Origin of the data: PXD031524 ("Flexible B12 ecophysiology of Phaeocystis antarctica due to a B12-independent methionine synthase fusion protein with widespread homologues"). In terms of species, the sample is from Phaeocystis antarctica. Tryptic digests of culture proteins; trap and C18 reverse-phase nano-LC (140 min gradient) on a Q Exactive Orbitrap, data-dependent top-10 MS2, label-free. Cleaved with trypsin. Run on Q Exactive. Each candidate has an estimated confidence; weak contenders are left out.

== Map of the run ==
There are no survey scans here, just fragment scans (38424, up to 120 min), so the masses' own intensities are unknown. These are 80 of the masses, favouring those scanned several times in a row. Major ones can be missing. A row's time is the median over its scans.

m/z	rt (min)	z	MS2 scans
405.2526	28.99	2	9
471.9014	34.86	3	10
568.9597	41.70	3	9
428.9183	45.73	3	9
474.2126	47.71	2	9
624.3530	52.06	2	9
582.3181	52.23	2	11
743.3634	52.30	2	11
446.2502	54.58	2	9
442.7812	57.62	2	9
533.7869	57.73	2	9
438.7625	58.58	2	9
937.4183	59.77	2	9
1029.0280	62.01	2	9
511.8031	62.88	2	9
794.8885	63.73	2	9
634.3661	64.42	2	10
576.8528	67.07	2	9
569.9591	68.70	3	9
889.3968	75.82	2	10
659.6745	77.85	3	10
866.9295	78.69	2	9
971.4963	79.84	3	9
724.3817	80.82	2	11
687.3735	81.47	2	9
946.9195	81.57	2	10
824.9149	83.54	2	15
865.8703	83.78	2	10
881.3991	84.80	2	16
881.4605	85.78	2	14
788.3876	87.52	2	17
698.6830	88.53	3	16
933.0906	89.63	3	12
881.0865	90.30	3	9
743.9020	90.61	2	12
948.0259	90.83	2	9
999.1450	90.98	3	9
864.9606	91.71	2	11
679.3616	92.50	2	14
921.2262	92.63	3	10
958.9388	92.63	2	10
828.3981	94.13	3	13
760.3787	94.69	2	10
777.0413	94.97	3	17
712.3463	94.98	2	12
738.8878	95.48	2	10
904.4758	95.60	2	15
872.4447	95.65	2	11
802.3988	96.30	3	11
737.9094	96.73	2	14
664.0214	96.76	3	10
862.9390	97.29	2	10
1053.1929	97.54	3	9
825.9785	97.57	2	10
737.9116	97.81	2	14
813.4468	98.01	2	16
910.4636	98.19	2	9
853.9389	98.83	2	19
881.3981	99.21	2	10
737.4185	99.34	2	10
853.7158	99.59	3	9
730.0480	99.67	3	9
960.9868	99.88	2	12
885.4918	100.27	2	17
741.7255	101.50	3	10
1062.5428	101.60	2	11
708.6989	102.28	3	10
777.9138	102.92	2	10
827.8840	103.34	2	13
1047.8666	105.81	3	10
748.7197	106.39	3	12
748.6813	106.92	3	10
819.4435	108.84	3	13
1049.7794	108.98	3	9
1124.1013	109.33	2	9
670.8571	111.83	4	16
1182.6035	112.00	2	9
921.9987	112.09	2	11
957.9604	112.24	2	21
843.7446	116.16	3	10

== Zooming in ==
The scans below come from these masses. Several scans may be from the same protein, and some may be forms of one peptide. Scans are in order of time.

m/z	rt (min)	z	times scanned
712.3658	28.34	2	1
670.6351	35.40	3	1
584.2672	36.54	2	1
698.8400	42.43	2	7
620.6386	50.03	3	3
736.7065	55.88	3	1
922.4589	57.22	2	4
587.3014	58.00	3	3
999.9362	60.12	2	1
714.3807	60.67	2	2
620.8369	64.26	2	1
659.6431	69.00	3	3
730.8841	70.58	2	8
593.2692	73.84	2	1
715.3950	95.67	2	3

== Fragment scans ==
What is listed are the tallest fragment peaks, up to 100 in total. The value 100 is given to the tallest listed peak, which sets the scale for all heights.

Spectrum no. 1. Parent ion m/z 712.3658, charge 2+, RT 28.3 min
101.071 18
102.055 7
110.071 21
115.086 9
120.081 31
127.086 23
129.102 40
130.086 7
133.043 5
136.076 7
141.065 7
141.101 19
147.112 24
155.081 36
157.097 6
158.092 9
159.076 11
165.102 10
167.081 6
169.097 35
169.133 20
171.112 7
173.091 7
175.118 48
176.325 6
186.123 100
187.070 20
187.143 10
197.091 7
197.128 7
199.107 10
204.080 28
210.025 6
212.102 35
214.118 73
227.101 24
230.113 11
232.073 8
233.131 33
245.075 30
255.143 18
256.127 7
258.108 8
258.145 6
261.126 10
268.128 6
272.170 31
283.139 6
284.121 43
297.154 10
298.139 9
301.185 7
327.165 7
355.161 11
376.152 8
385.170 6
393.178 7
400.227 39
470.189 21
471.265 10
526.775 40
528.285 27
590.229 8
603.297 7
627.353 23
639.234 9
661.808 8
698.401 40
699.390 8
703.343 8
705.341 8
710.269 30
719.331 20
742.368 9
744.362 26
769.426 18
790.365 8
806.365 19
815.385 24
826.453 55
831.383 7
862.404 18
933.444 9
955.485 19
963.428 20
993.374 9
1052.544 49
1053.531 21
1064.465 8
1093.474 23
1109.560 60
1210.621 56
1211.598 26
Annotated peaks:
mz,ion
175.12,y1 +R
272.17,y2 +P
400.23,y4 +GA
528.29,y5 +Q
627.35,y6 +V
698.40,y7 +A
769.43,y8 +A
826.45,y9 +G
955.49,y10 +E
1052.54,y11 +P
526.78,y11^2
1109.56,y12 +G
1210.62,y13 +T
214.12,b2 +NV
158.09,y1-NH3
255.14,y2-NH3
197.09,b2-NH3
297.15,b3-H2O
298.14,b3-NH3
355.16,b4-NH3
186.12,a2
127.09,internal GP-CO
141.07,internal TG-H2O
141.10,internal AP-CO
155.08,internal GP
159.08,internal TG
169.10,internal AP
171.11,internal AV
187.07,internal EG
199.11,internal PE-CO
227.10,internal PE
256.13,internal TGP
258.11,internal EGA
258.15,internal VTG
284.12,internal GPE
385.17,internal TGPE
101.07,imm. Q
102.06,imm. E
Call: NVTGPEGAAVQGAPR (99%)

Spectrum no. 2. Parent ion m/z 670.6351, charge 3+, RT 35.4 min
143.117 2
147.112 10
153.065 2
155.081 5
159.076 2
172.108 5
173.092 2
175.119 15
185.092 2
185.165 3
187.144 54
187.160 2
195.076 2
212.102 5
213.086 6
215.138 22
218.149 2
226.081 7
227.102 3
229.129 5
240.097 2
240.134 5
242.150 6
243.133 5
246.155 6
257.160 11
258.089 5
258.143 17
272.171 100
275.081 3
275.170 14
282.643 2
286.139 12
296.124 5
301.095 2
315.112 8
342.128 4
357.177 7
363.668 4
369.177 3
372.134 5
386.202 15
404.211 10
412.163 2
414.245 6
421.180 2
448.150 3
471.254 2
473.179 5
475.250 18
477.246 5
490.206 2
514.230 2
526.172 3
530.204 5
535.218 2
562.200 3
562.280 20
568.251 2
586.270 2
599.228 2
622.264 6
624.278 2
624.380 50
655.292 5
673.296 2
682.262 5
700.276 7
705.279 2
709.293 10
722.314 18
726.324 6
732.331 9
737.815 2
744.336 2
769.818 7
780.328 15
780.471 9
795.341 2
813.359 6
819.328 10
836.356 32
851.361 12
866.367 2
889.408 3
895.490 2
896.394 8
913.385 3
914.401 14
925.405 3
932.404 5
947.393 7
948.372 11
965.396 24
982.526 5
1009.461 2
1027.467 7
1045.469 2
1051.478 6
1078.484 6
Annotated peaks:
mz,ion
147.11,y1 +K
275.17,y2 +Q
404.21,y3 +E
475.25,y4 +A
562.28,y5 +S
722.31,y6 +C[Carbamidomethyl]
836.36,y7 +N
965.40,y8 +E
1078.48,y9 +L
215.14,b2 +TL
586.27,b6
673.30,b7 +S
744.34,b8 +A
932.40,b10 +ST
257.16,y2-H2O
258.14,y2-NH3
386.20,y3-H2O
705.28,y6-NH3
819.33,y7-NH3
947.39,y8-H2O
948.37,y8-NH3
568.25,b6-H2O
655.29,b7-H2O
726.32,b8-H2O
813.36,b9-H2O
914.40,b10-H2O
187.14,a2
155.08,internal GP
159.08,internal SA
212.10,internal GPG
243.13,internal LE
275.08,internal NC[Carbamidomethyl]
315.11,internal PGC[Carbamidomethyl]
357.18,internal LEN
372.13,internal GPGC[Carbamidomethyl]
448.15,internal C[Carbamidomethyl]SAE
473.18,internal PGC[Carbamidomethyl]SA
Call: TLGPGC[Carbamidomethyl]SASTLENC[Carbamidomethyl]SAEQK (99%)

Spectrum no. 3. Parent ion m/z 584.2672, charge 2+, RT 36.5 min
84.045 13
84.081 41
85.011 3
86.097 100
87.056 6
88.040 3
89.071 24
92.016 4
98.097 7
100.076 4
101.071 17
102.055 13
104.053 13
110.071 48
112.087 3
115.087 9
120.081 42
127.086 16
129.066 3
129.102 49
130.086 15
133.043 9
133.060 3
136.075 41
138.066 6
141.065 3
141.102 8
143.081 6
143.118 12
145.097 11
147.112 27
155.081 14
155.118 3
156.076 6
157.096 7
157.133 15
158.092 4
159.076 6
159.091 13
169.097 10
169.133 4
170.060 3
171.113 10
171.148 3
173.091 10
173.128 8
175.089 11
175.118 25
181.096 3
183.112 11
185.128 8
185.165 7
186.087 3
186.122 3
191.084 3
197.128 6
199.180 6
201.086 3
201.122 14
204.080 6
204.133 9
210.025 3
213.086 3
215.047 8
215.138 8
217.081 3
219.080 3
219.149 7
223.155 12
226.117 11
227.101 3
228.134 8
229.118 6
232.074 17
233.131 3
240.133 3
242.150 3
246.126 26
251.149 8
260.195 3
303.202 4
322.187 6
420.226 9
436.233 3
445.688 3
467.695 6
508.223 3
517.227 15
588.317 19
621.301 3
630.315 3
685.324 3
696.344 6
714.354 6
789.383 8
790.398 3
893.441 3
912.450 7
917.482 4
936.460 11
Annotated peaks:
mz,ion
147.11,y1 +K
260.20,y2 +L
420.23,y3 +C[Carbamidomethyl]
588.32,y5 +PA
789.38,y7 +SN
936.46,y8 +F
232.07,b2 +AC[Carbamidomethyl]
129.10,y1-H2O
130.09,y1-NH3
685.32,y6-NH3
204.08,a2
84.08,imm. K-NH3
86.10,imm. L/I
87.06,imm. N
120.08,imm. F
133.04,imm. C(cam)
Call: AC[Carbamidomethyl]FSNPAC[Carbamidomethyl]LK (99%)

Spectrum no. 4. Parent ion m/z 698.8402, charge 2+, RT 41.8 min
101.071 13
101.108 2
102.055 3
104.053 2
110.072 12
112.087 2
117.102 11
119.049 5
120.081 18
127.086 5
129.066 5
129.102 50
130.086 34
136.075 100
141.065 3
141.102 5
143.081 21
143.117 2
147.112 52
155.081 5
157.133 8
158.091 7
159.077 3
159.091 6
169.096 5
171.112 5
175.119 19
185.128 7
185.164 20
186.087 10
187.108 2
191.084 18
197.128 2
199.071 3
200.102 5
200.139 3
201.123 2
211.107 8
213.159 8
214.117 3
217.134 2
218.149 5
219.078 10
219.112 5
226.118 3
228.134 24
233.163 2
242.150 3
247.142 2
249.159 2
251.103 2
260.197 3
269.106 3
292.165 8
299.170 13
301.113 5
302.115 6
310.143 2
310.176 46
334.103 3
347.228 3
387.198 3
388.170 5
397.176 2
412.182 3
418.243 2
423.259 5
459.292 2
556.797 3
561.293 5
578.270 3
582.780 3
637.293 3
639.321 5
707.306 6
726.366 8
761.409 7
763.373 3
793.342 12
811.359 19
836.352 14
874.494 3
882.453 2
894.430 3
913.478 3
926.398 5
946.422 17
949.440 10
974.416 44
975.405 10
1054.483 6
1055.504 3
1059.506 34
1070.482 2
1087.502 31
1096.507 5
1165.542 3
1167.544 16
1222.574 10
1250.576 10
Annotated peaks:
mz,ion
175.12,y1 +R
561.29,y5
761.41,y7 +TV
874.49,y8 +I
219.08,b2 +M[Oxidation]A
334.10,b3 +D
158.09,y1-NH3
155.08,b2-CH4SO
191.08,a2
104.05,imm. M
112.09,imm. R-NH3
Call: M[Oxidation]ADSTITVSAIDR at M+1 (25%)

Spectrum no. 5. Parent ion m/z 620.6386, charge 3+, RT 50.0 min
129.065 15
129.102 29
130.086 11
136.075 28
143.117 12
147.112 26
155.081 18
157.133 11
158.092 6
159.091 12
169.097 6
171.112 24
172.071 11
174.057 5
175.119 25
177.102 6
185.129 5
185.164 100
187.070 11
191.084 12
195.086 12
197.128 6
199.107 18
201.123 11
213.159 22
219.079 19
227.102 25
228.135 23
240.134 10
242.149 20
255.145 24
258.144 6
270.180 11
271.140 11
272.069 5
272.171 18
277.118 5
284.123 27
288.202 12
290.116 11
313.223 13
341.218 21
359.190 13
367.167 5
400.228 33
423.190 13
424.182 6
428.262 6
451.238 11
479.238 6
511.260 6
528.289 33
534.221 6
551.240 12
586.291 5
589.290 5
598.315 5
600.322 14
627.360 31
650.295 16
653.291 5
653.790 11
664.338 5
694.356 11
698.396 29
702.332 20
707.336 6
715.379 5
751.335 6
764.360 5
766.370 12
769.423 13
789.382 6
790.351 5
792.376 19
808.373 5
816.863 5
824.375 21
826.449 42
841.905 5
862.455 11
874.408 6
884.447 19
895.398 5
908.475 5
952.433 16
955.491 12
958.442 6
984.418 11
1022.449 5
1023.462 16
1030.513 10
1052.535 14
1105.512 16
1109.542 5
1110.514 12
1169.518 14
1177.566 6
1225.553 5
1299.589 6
Relative to scan 1, this peptide measures about 436.18 Da heavier. Shared peaks include scan 1's y4, y5, y6, y7, y8, y9, y10 and y11. Shifted by that mass: scan 1's b2 to 650.30 (b6 here).
Annotated peaks:
mz,ion
175.12,y1 +R
272.17,y2 +P
400.23,y4 +GA
528.29,y5 +Q
627.36,y6 +V
698.40,y7 +A
769.42,y8 +A
826.45,y9 +G
955.49,y10 +E
1052.54,y11 +P
219.08,b2 +M[Oxidation]A
290.12,b3 +A
650.30,b6 +FNV
751.34,b7 +T
808.37,b8 +G
158.09,y1-NH3
255.15,y2-NH3
511.26,y5-NH3
155.08,b2-CH4SO
790.35,b8-H2O
191.08,a2
240.13,internal VTG-H2O
242.15,internal AAV
258.14,internal VTG
284.12,internal GPE
Call: M[Oxidation]AAFNVTGPEGAAVQGAPR (99%)

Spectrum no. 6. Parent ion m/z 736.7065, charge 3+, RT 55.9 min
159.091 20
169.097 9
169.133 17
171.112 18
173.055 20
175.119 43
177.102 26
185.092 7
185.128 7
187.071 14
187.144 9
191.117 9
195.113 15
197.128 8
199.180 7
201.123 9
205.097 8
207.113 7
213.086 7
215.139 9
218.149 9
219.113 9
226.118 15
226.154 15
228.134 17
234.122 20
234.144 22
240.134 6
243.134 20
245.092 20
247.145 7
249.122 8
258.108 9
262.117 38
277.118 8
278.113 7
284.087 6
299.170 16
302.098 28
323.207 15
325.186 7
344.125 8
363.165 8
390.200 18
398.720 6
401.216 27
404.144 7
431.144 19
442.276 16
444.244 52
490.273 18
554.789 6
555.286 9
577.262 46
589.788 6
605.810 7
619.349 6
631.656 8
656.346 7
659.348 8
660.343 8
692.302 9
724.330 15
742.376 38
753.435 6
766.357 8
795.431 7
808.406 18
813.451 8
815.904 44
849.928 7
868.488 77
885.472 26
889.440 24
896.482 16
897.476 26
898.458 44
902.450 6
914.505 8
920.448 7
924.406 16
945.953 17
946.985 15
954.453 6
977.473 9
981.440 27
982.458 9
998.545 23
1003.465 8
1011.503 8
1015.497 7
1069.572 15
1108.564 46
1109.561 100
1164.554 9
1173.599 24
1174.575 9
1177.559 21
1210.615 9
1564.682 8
Annotated peaks: no assignments
Call: unassigned

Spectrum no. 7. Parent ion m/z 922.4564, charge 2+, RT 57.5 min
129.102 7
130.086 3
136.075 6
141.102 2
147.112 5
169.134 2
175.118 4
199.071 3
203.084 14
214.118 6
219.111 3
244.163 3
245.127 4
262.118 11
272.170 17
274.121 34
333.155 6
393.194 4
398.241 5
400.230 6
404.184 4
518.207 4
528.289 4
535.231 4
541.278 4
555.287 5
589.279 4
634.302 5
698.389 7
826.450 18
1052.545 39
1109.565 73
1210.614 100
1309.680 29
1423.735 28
Compared with scan 5, this peptide measures about 16.00 Da lighter. Shared peaks include scan 5's y1, y2, y4, y5, y7, y9 and y11. Shifted by that mass: scan 5's b2 to 203.08, b3 to 274.12, b6 to 634.30.
Annotated peaks:
mz,ion
175.12,y1 +R
272.17,y2 +P
400.23,y4 +GA
528.29,y5 +Q
698.39,y7 +AV
826.45,y9 +GA
1052.55,y11 +PE
1109.57,y12 +G
555.29,y12^2
1210.61,y13 +T
1309.68,y14 +V
1423.74,y15 +N
203.08,b2 +MA
274.12,b3 +A
535.23,b5 +FN
634.30,b6 +V
518.21,b5-NH3
214.12,internal NV
219.11,internal AF
262.12,internal FN
333.16,internal AFN
Call: MAAFNVTGPEGAAVQGAPR (99%)

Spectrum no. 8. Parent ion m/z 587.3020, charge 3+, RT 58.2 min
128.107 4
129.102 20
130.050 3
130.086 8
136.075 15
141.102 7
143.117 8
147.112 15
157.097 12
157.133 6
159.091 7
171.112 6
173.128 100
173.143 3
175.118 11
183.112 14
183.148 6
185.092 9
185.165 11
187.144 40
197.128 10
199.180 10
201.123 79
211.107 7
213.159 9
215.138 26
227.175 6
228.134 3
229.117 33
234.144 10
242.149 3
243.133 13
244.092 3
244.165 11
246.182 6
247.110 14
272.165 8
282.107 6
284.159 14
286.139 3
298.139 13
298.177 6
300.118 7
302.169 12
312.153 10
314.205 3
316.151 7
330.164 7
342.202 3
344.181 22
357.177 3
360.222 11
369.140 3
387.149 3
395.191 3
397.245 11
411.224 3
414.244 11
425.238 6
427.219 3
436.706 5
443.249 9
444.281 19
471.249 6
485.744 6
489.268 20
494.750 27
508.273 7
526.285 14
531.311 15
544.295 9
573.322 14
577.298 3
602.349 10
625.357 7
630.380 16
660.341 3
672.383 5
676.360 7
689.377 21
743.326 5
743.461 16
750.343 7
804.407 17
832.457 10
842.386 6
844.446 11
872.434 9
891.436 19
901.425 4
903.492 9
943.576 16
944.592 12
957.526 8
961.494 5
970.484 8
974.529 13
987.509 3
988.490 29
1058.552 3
Annotated peaks:
mz,ion
147.11,y1 +K
246.18,y2 +V
360.22,y3 +N
489.27,y4 +E
602.35,y5 +I
689.38,y6 +S
804.41,y7 +D
891.44,y8 +S
988.49,y9 +P
494.75,y9^2
201.12,b2 +TV
302.17,b3 +T
544.30,b5 +LE
129.10,y1-H2O
130.09,y1-NH3
471.25,y4-H2O
970.48,y9-H2O
485.74,y9-H2O^2
183.11,b2-H2O
284.16,b3-H2O
397.25,b4-H2O
526.29,b5-H2O
625.36,b6-H2O
173.13,a2
157.10,internal PS-CO
185.09,internal PS
187.14,internal TL-CO
197.13,internal TL-H2O
211.11,internal EV-H2O
215.14,internal TL
229.12,internal EV
243.13,internal LE
244.09,internal EN
282.11,internal PSD-H2O
298.14,internal DSI-H2O
300.12,internal PSD
312.15,internal SIE-H2O
314.21,internal VTL
316.15,internal DSI
330.16,internal SIE
342.20,internal LEV
344.18,internal TLE
357.18,internal IEN
387.15,internal PSDS
443.25,internal VTLE
Call: TVTLEVEPSDSIENVK (99%)
Another precursor seems to contribute: SIAAGVVEGFPK, 2+, precursor 587.83. Ions: y2 244.17, y5 577.30, y6 676.36, y8 832.46, y9 903.49, y10 974.53

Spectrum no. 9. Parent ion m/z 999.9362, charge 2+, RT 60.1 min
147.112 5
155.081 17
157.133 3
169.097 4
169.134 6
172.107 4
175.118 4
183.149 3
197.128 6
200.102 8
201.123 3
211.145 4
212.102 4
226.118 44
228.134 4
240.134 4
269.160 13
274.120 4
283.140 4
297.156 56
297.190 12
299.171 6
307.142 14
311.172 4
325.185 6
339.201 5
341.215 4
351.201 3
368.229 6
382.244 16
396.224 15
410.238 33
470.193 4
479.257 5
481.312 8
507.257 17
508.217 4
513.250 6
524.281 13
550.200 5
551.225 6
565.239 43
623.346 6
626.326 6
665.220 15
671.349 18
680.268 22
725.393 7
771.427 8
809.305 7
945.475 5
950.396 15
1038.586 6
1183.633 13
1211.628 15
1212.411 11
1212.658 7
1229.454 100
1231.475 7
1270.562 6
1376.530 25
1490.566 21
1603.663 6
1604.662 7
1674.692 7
Annotated peaks:
mz,ion
147.11,y1 +K
307.14,y2 +C[Carbamidomethyl]
508.22,y4 +SN
565.24,y5 +G
680.27,y6 +D
809.31,y7 +E
1229.45,y10 +PC[Carbamidomethyl]Y
1376.53,y11 +F
1490.57,y12 +N
1603.66,y13 +L
1674.69,y14 +A
950.40,y17^2 +PGA
197.13,b2 +VP
325.19,b4 +GA
396.22,b5 +A
623.35,b7 +LN
1212.41,y10-NH3
169.13,a2
297.19,a4
368.23,a5
155.08,internal PG
200.10,internal GAA
226.12,internal PGA
228.13,internal LN
297.16,internal PGAA
299.17,internal ALN
410.24,internal PGAAL
524.28,internal PGAALN
550.20,internal PC[Carbamidomethyl]YE
665.22,internal PC[Carbamidomethyl]YED
1604.66,y13 isotope
Call: VPGAALNFPC[Carbamidomethyl]YEDGSNC[Carbamidomethyl]K (99%)

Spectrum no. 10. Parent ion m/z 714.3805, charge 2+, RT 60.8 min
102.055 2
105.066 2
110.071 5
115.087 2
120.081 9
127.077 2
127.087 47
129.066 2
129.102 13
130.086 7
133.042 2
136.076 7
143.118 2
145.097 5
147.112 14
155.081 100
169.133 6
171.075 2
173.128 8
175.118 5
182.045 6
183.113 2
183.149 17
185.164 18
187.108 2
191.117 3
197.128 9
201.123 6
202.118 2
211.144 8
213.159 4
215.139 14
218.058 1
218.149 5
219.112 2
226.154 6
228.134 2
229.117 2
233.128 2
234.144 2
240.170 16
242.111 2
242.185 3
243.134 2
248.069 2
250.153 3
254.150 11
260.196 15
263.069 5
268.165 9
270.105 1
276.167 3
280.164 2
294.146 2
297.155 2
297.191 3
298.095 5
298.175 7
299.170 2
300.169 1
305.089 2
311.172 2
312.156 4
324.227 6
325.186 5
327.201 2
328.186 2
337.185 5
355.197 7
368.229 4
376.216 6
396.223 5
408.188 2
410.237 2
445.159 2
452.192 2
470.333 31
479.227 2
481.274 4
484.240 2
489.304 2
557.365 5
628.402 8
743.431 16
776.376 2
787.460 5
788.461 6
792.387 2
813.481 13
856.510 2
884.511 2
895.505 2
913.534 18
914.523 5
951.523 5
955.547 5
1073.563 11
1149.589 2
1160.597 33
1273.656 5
Annotated peaks:
mz,ion
147.11,y1 +K
260.20,y2 +L
470.33,y4 +PI
557.37,y5 +S
628.40,y6 +A
743.43,y7 +D
856.51,y8 +I
913.53,y9 +G
1073.56,y10 +C[Carbamidomethyl]
1160.60,y11 +S
155.08,b2 +GP
268.17,b3 +I
355.20,b4 +S
129.10,y1-H2O
130.09,y1-NH3
242.19,y2-H2O
250.15,b3-H2O
337.19,b4-H2O
127.09,a2
240.17,a3
327.20,a4
173.13,internal IS-CO
183.11,internal IS-H2O
183.15,internal PI-CO
201.12,internal IS
211.14,internal PI
218.06,internal C[Carbamidomethyl]G
229.12,internal ID
248.07,internal SC[Carbamidomethyl]
280.16,internal PIS-H2O
298.18,internal PIS
305.09,internal SC[Carbamidomethyl]G
324.23,internal PIL
133.04,imm. C(cam)
Call: GPISC[Carbamidomethyl]GIDASPILK (99%)

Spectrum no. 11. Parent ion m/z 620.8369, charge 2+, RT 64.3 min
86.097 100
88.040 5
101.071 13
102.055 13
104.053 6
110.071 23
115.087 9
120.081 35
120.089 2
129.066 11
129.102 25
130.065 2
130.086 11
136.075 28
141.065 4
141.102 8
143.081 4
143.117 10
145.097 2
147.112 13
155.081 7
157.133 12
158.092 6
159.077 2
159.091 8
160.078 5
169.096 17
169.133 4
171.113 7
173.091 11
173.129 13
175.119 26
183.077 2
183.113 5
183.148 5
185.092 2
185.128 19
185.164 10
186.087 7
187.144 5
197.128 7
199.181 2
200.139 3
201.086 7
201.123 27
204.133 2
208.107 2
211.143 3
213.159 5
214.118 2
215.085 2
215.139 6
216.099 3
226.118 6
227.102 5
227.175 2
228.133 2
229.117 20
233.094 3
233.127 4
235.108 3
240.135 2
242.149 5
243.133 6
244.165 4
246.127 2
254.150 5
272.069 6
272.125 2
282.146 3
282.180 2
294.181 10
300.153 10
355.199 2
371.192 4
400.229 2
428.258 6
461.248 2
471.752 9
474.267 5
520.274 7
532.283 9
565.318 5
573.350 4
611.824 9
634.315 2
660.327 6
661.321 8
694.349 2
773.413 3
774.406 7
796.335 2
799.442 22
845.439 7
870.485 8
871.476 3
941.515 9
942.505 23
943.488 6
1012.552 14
Annotated peaks:
mz,ion
175.12,y1 +R
573.35,y4 +WLV
799.44,y6 +PE
400.23,y6^2
870.49,y7 +A
941.52,y8 +A
1012.55,y9 +A
229.12,b2 +VE
300.15,b3 +A
371.19,b4 +A
158.09,y1-NH3
282.15,b3-H2O
201.12,a2
611.82,prec-H2O^2
214.12,internal AAA
240.14,internal AAP
272.13,internal EAA
86.10,imm. L/I
102.06,imm. E
159.09,imm. W
Call: VEAAAPEWLVR (99%)

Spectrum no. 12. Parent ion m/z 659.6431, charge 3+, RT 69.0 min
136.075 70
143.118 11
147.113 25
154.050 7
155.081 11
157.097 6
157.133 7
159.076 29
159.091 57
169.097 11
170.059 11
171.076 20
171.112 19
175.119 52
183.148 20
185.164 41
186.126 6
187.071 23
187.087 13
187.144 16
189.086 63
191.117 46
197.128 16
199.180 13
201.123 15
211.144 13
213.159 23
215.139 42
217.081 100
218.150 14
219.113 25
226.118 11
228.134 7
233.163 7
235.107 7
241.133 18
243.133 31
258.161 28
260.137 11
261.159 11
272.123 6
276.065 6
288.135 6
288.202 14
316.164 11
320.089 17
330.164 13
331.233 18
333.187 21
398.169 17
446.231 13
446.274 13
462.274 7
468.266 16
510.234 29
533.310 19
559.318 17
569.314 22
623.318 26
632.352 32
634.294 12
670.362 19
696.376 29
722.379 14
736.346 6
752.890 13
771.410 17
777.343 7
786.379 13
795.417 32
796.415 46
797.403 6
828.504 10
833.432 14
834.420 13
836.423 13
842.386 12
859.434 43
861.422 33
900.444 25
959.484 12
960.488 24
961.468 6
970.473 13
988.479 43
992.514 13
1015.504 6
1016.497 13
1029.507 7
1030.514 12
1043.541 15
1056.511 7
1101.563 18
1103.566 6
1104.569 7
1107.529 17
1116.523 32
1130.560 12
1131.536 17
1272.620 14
Annotated peaks:
mz,ion
175.12,y1 +R
510.23,y4 +TM[Oxidation]S
623.32,y5 +L
786.38,y6 +Y
1056.51,y9 +GVN
736.35,y13^2
219.11,b2 +AF
559.32,y5-CH4SO
722.38,y6-CH4SO
836.42,y7-CH4SO
992.51,y9-CH4SO
191.12,a2
136.08,imm. Y
159.09,imm. W
Call: AFTWGDKDGVNYLTM[Oxidation]SR (90%)

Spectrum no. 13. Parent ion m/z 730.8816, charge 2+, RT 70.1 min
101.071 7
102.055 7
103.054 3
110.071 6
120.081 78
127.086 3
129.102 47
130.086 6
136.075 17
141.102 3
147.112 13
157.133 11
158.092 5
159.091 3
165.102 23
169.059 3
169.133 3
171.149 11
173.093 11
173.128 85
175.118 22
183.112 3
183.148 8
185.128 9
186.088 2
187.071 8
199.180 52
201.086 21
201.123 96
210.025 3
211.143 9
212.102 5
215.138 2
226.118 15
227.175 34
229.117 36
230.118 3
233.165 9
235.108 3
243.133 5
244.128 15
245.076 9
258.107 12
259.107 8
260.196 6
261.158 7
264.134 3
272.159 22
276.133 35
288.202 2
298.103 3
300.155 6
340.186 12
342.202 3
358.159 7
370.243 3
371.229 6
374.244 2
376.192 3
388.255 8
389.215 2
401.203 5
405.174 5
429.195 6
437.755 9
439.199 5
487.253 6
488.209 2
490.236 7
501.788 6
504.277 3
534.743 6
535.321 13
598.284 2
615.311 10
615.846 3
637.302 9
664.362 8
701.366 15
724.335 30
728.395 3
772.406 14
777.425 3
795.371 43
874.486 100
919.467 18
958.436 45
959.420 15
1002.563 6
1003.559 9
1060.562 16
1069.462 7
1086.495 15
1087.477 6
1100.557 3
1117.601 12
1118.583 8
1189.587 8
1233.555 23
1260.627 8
Annotated peaks:
mz,ion
147.11,y1 +K
260.20,y2 +I
388.26,y3 +Q
535.32,y4 +F
664.36,y5 +E
874.49,y7 +PL
437.76,y7^2
1060.56,y9 +GE
1189.59,y10 +E
1260.63,y11 +A
201.12,b2 +SL
272.16,b3 +A
401.20,b4 +E
129.10,y1-H2O
130.09,y1-NH3
370.24,y3-H2O
371.23,y3-NH3
183.11,b2-H2O
173.13,a2
258.11,internal AEG
340.19,internal EPL
389.22,internal FQI
405.17,internal EFQ
487.25,internal PLEF
615.31,internal PLEFQ
728.40,internal PLEFQI
101.07,imm. Q
102.06,imm. E
120.08,imm. F
Call: SLAEGEPLEFQIK (99%)
Another precursor seems to contribute: DLLDKPNFEVIR, 2+, precursor 729.90. Ions: y1 175.12, b2 229.12, y2 288.20, b3 342.20, y6 777.43, y8 1002.56, y9 1117.60

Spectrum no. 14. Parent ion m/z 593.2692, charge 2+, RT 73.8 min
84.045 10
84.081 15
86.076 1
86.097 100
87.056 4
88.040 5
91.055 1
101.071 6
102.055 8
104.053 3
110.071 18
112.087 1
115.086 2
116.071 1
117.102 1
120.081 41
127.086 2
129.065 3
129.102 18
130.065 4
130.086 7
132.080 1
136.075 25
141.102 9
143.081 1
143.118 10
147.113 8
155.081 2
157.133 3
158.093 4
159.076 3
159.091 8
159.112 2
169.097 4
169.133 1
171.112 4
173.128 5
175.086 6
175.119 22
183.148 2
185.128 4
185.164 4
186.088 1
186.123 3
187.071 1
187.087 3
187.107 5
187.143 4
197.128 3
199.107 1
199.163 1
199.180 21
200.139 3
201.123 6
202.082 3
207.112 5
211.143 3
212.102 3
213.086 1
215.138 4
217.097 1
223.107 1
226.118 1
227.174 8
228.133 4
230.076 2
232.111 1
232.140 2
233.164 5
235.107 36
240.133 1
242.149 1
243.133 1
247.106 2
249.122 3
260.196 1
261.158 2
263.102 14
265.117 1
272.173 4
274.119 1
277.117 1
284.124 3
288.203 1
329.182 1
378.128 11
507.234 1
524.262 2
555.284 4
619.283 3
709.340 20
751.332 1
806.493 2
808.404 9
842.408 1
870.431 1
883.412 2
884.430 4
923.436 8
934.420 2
Annotated peaks:
mz,ion
175.12,y1 +R
524.26,y3 +YW
709.34,y5 +GQ
808.40,y6 +V
923.44,y7 +D
263.10,b2 +DF
378.13,b3 +D
158.09,y1-NH3
507.23,y3-NH3
88.04,a1
235.11,a2
84.05,imm. Q-NH3
101.07,imm. Q
112.09,imm. R-NH3
120.08,imm. F
136.08,imm. Y
159.09,imm. W
Call: DFDVGQYWR (99%)

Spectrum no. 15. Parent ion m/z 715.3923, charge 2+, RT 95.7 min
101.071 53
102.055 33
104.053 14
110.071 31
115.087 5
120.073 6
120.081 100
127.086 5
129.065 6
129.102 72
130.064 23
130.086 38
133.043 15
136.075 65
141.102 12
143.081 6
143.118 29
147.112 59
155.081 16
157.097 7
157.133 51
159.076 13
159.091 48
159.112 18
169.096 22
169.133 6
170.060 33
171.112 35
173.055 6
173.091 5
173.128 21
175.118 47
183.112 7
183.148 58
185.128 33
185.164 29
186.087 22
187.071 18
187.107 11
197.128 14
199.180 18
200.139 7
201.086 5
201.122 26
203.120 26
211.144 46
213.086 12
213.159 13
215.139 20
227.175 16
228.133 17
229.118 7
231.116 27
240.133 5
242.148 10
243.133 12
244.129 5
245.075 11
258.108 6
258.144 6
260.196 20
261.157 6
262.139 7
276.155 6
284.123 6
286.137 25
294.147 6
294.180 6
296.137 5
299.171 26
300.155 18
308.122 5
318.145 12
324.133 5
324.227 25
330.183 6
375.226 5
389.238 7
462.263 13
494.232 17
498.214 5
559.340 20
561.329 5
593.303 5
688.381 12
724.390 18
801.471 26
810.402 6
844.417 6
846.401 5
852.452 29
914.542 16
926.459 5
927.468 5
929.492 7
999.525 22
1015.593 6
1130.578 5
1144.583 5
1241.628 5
Annotated peaks:
mz,ion
147.11,y1 +K
276.16,y2 +E
389.24,y3 +L
559.34,y5 +GL
688.38,y6 +E
801.47,y7 +I
914.54,y8 +I
1015.59,y9 +T
171.11,b2 +LG
286.14,b3 +D
129.10,y1-H2O
130.09,y1-NH3
498.21,b5-H2O
724.39,b7-H2O
143.12,a2
258.14,a3
102.06,imm. E
Call: LGDETIIEGLLEK (99%)

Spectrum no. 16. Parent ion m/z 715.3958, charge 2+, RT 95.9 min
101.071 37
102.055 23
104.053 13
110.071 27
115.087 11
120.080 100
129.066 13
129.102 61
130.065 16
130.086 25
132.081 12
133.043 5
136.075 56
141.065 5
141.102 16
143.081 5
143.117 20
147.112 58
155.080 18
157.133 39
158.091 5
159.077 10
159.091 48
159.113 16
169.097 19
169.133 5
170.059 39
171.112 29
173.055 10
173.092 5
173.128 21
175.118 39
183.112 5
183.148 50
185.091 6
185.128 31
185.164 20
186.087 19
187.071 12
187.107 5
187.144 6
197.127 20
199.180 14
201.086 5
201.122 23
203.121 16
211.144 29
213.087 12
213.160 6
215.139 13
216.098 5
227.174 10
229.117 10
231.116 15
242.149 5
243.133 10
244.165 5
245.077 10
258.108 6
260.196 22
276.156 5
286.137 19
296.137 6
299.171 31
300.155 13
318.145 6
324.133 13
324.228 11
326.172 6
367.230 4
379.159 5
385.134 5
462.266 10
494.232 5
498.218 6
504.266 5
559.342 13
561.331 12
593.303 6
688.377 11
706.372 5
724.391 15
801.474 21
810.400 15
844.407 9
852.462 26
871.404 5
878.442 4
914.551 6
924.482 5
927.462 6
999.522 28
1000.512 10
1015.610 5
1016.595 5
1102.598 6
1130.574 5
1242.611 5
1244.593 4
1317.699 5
The same precursor as scan 15 and at about the same time. Shared peaks include that scan's b3, y1, y2, y5, y6, y7, y8 and y9.
Annotated peaks:
mz,ion
147.11,y1 +K
276.16,y2 +E
559.34,y5 +GLL
688.38,y6 +E
801.47,y7 +I
914.55,y8 +I
1015.61,y9 +T
171.11,b2 +LG
286.14,b3 +D
129.10,y1-H2O
130.09,y1-NH3
498.22,b5-H2O
724.39,b7-H2O
143.12,a2
102.06,imm. E
Call: LGDETIIEGLLEK (90%)

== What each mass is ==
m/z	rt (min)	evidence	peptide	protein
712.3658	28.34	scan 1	NVTGPEGAAVQGAPR	CSD domain-containing protein (A0A7S0HXI1)
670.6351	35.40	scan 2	TLGPGC[Carbamidomethyl]SASTLENC[Carbamidomethyl]SAEQK	Thioredoxin domain-containing protein (A0A7S0EQ51)
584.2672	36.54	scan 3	AC[Carbamidomethyl]FSNPAC[Carbamidomethyl]LK	VDE lipocalin domain-containing protein (A0A7S0EHK6)
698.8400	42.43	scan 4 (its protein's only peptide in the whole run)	M[Oxidation]ADSTITVSAIDR at M+1 (only a guess)	ABC transporter domain-containing protein (A0A7S0HU08), if the peptide is right (rests on one peptide)
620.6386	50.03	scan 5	M[Oxidation]AAFNVTGPEGAAVQGAPR	CSD domain-containing protein (A0A7S0HXI1)
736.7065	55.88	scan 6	unknown	-
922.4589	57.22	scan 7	MAAFNVTGPEGAAVQGAPR	CSD domain-containing protein (A0A7S0HXI1)
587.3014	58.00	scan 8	TVTLEVEPSDSIENVK	Ubiquitin-like domain-containing protein (A0A7S0HKS1)
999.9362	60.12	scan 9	VPGAALNFPC[Carbamidomethyl]YEDGSNC[Carbamidomethyl]K	Peptidase C1A papain C-terminal domain-containing protein (A0A7S0ENQ6)
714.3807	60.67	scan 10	GPISC[Carbamidomethyl]GIDASPILK	Peptidase C1A papain C-terminal domain-containing protein (A0A7S0ENQ6)
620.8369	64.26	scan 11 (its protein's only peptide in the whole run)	VEAAAPEWLVR	Thioester reductase (TE) domain-containing protein (A0A7S0EYU7) (rests on one peptide)
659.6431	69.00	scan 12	AFTWGDKDGVNYLTM[Oxidation]SR	Peptidase C1A papain C-terminal domain-containing protein (A0A7S0ENQ6)
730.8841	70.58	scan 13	SLAEGEPLEFQIK	CSD domain-containing protein (A0A7S0HXI1)
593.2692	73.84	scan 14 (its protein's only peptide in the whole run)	DFDVGQYWR	Nodulation protein E (A0A7S0I3E9) (rests on one peptide)
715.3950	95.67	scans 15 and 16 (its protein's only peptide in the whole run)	LGDETIIEGLLEK	polyribonucleotide nucleotidyltransferase (A0A7S0EEY9) (rests on one peptide)

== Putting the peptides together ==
- Scans 1, 5, 7 and 13: 3 peptides of CSD domain-containing protein (PANT1444_LOCUS17702, A0A7S0HXI1). These scans cover residues 79-91 and 99-117 of its 133 residues.
- Scans 9, 10 and 12: 3 peptides of Peptidase C1A papain C-terminal domain-containing protein (PANT1444_LOCUS11205, A0A7S0ENQ6). These scans cover residues 56-72, 223-236 and 320-337 of its 338 residues.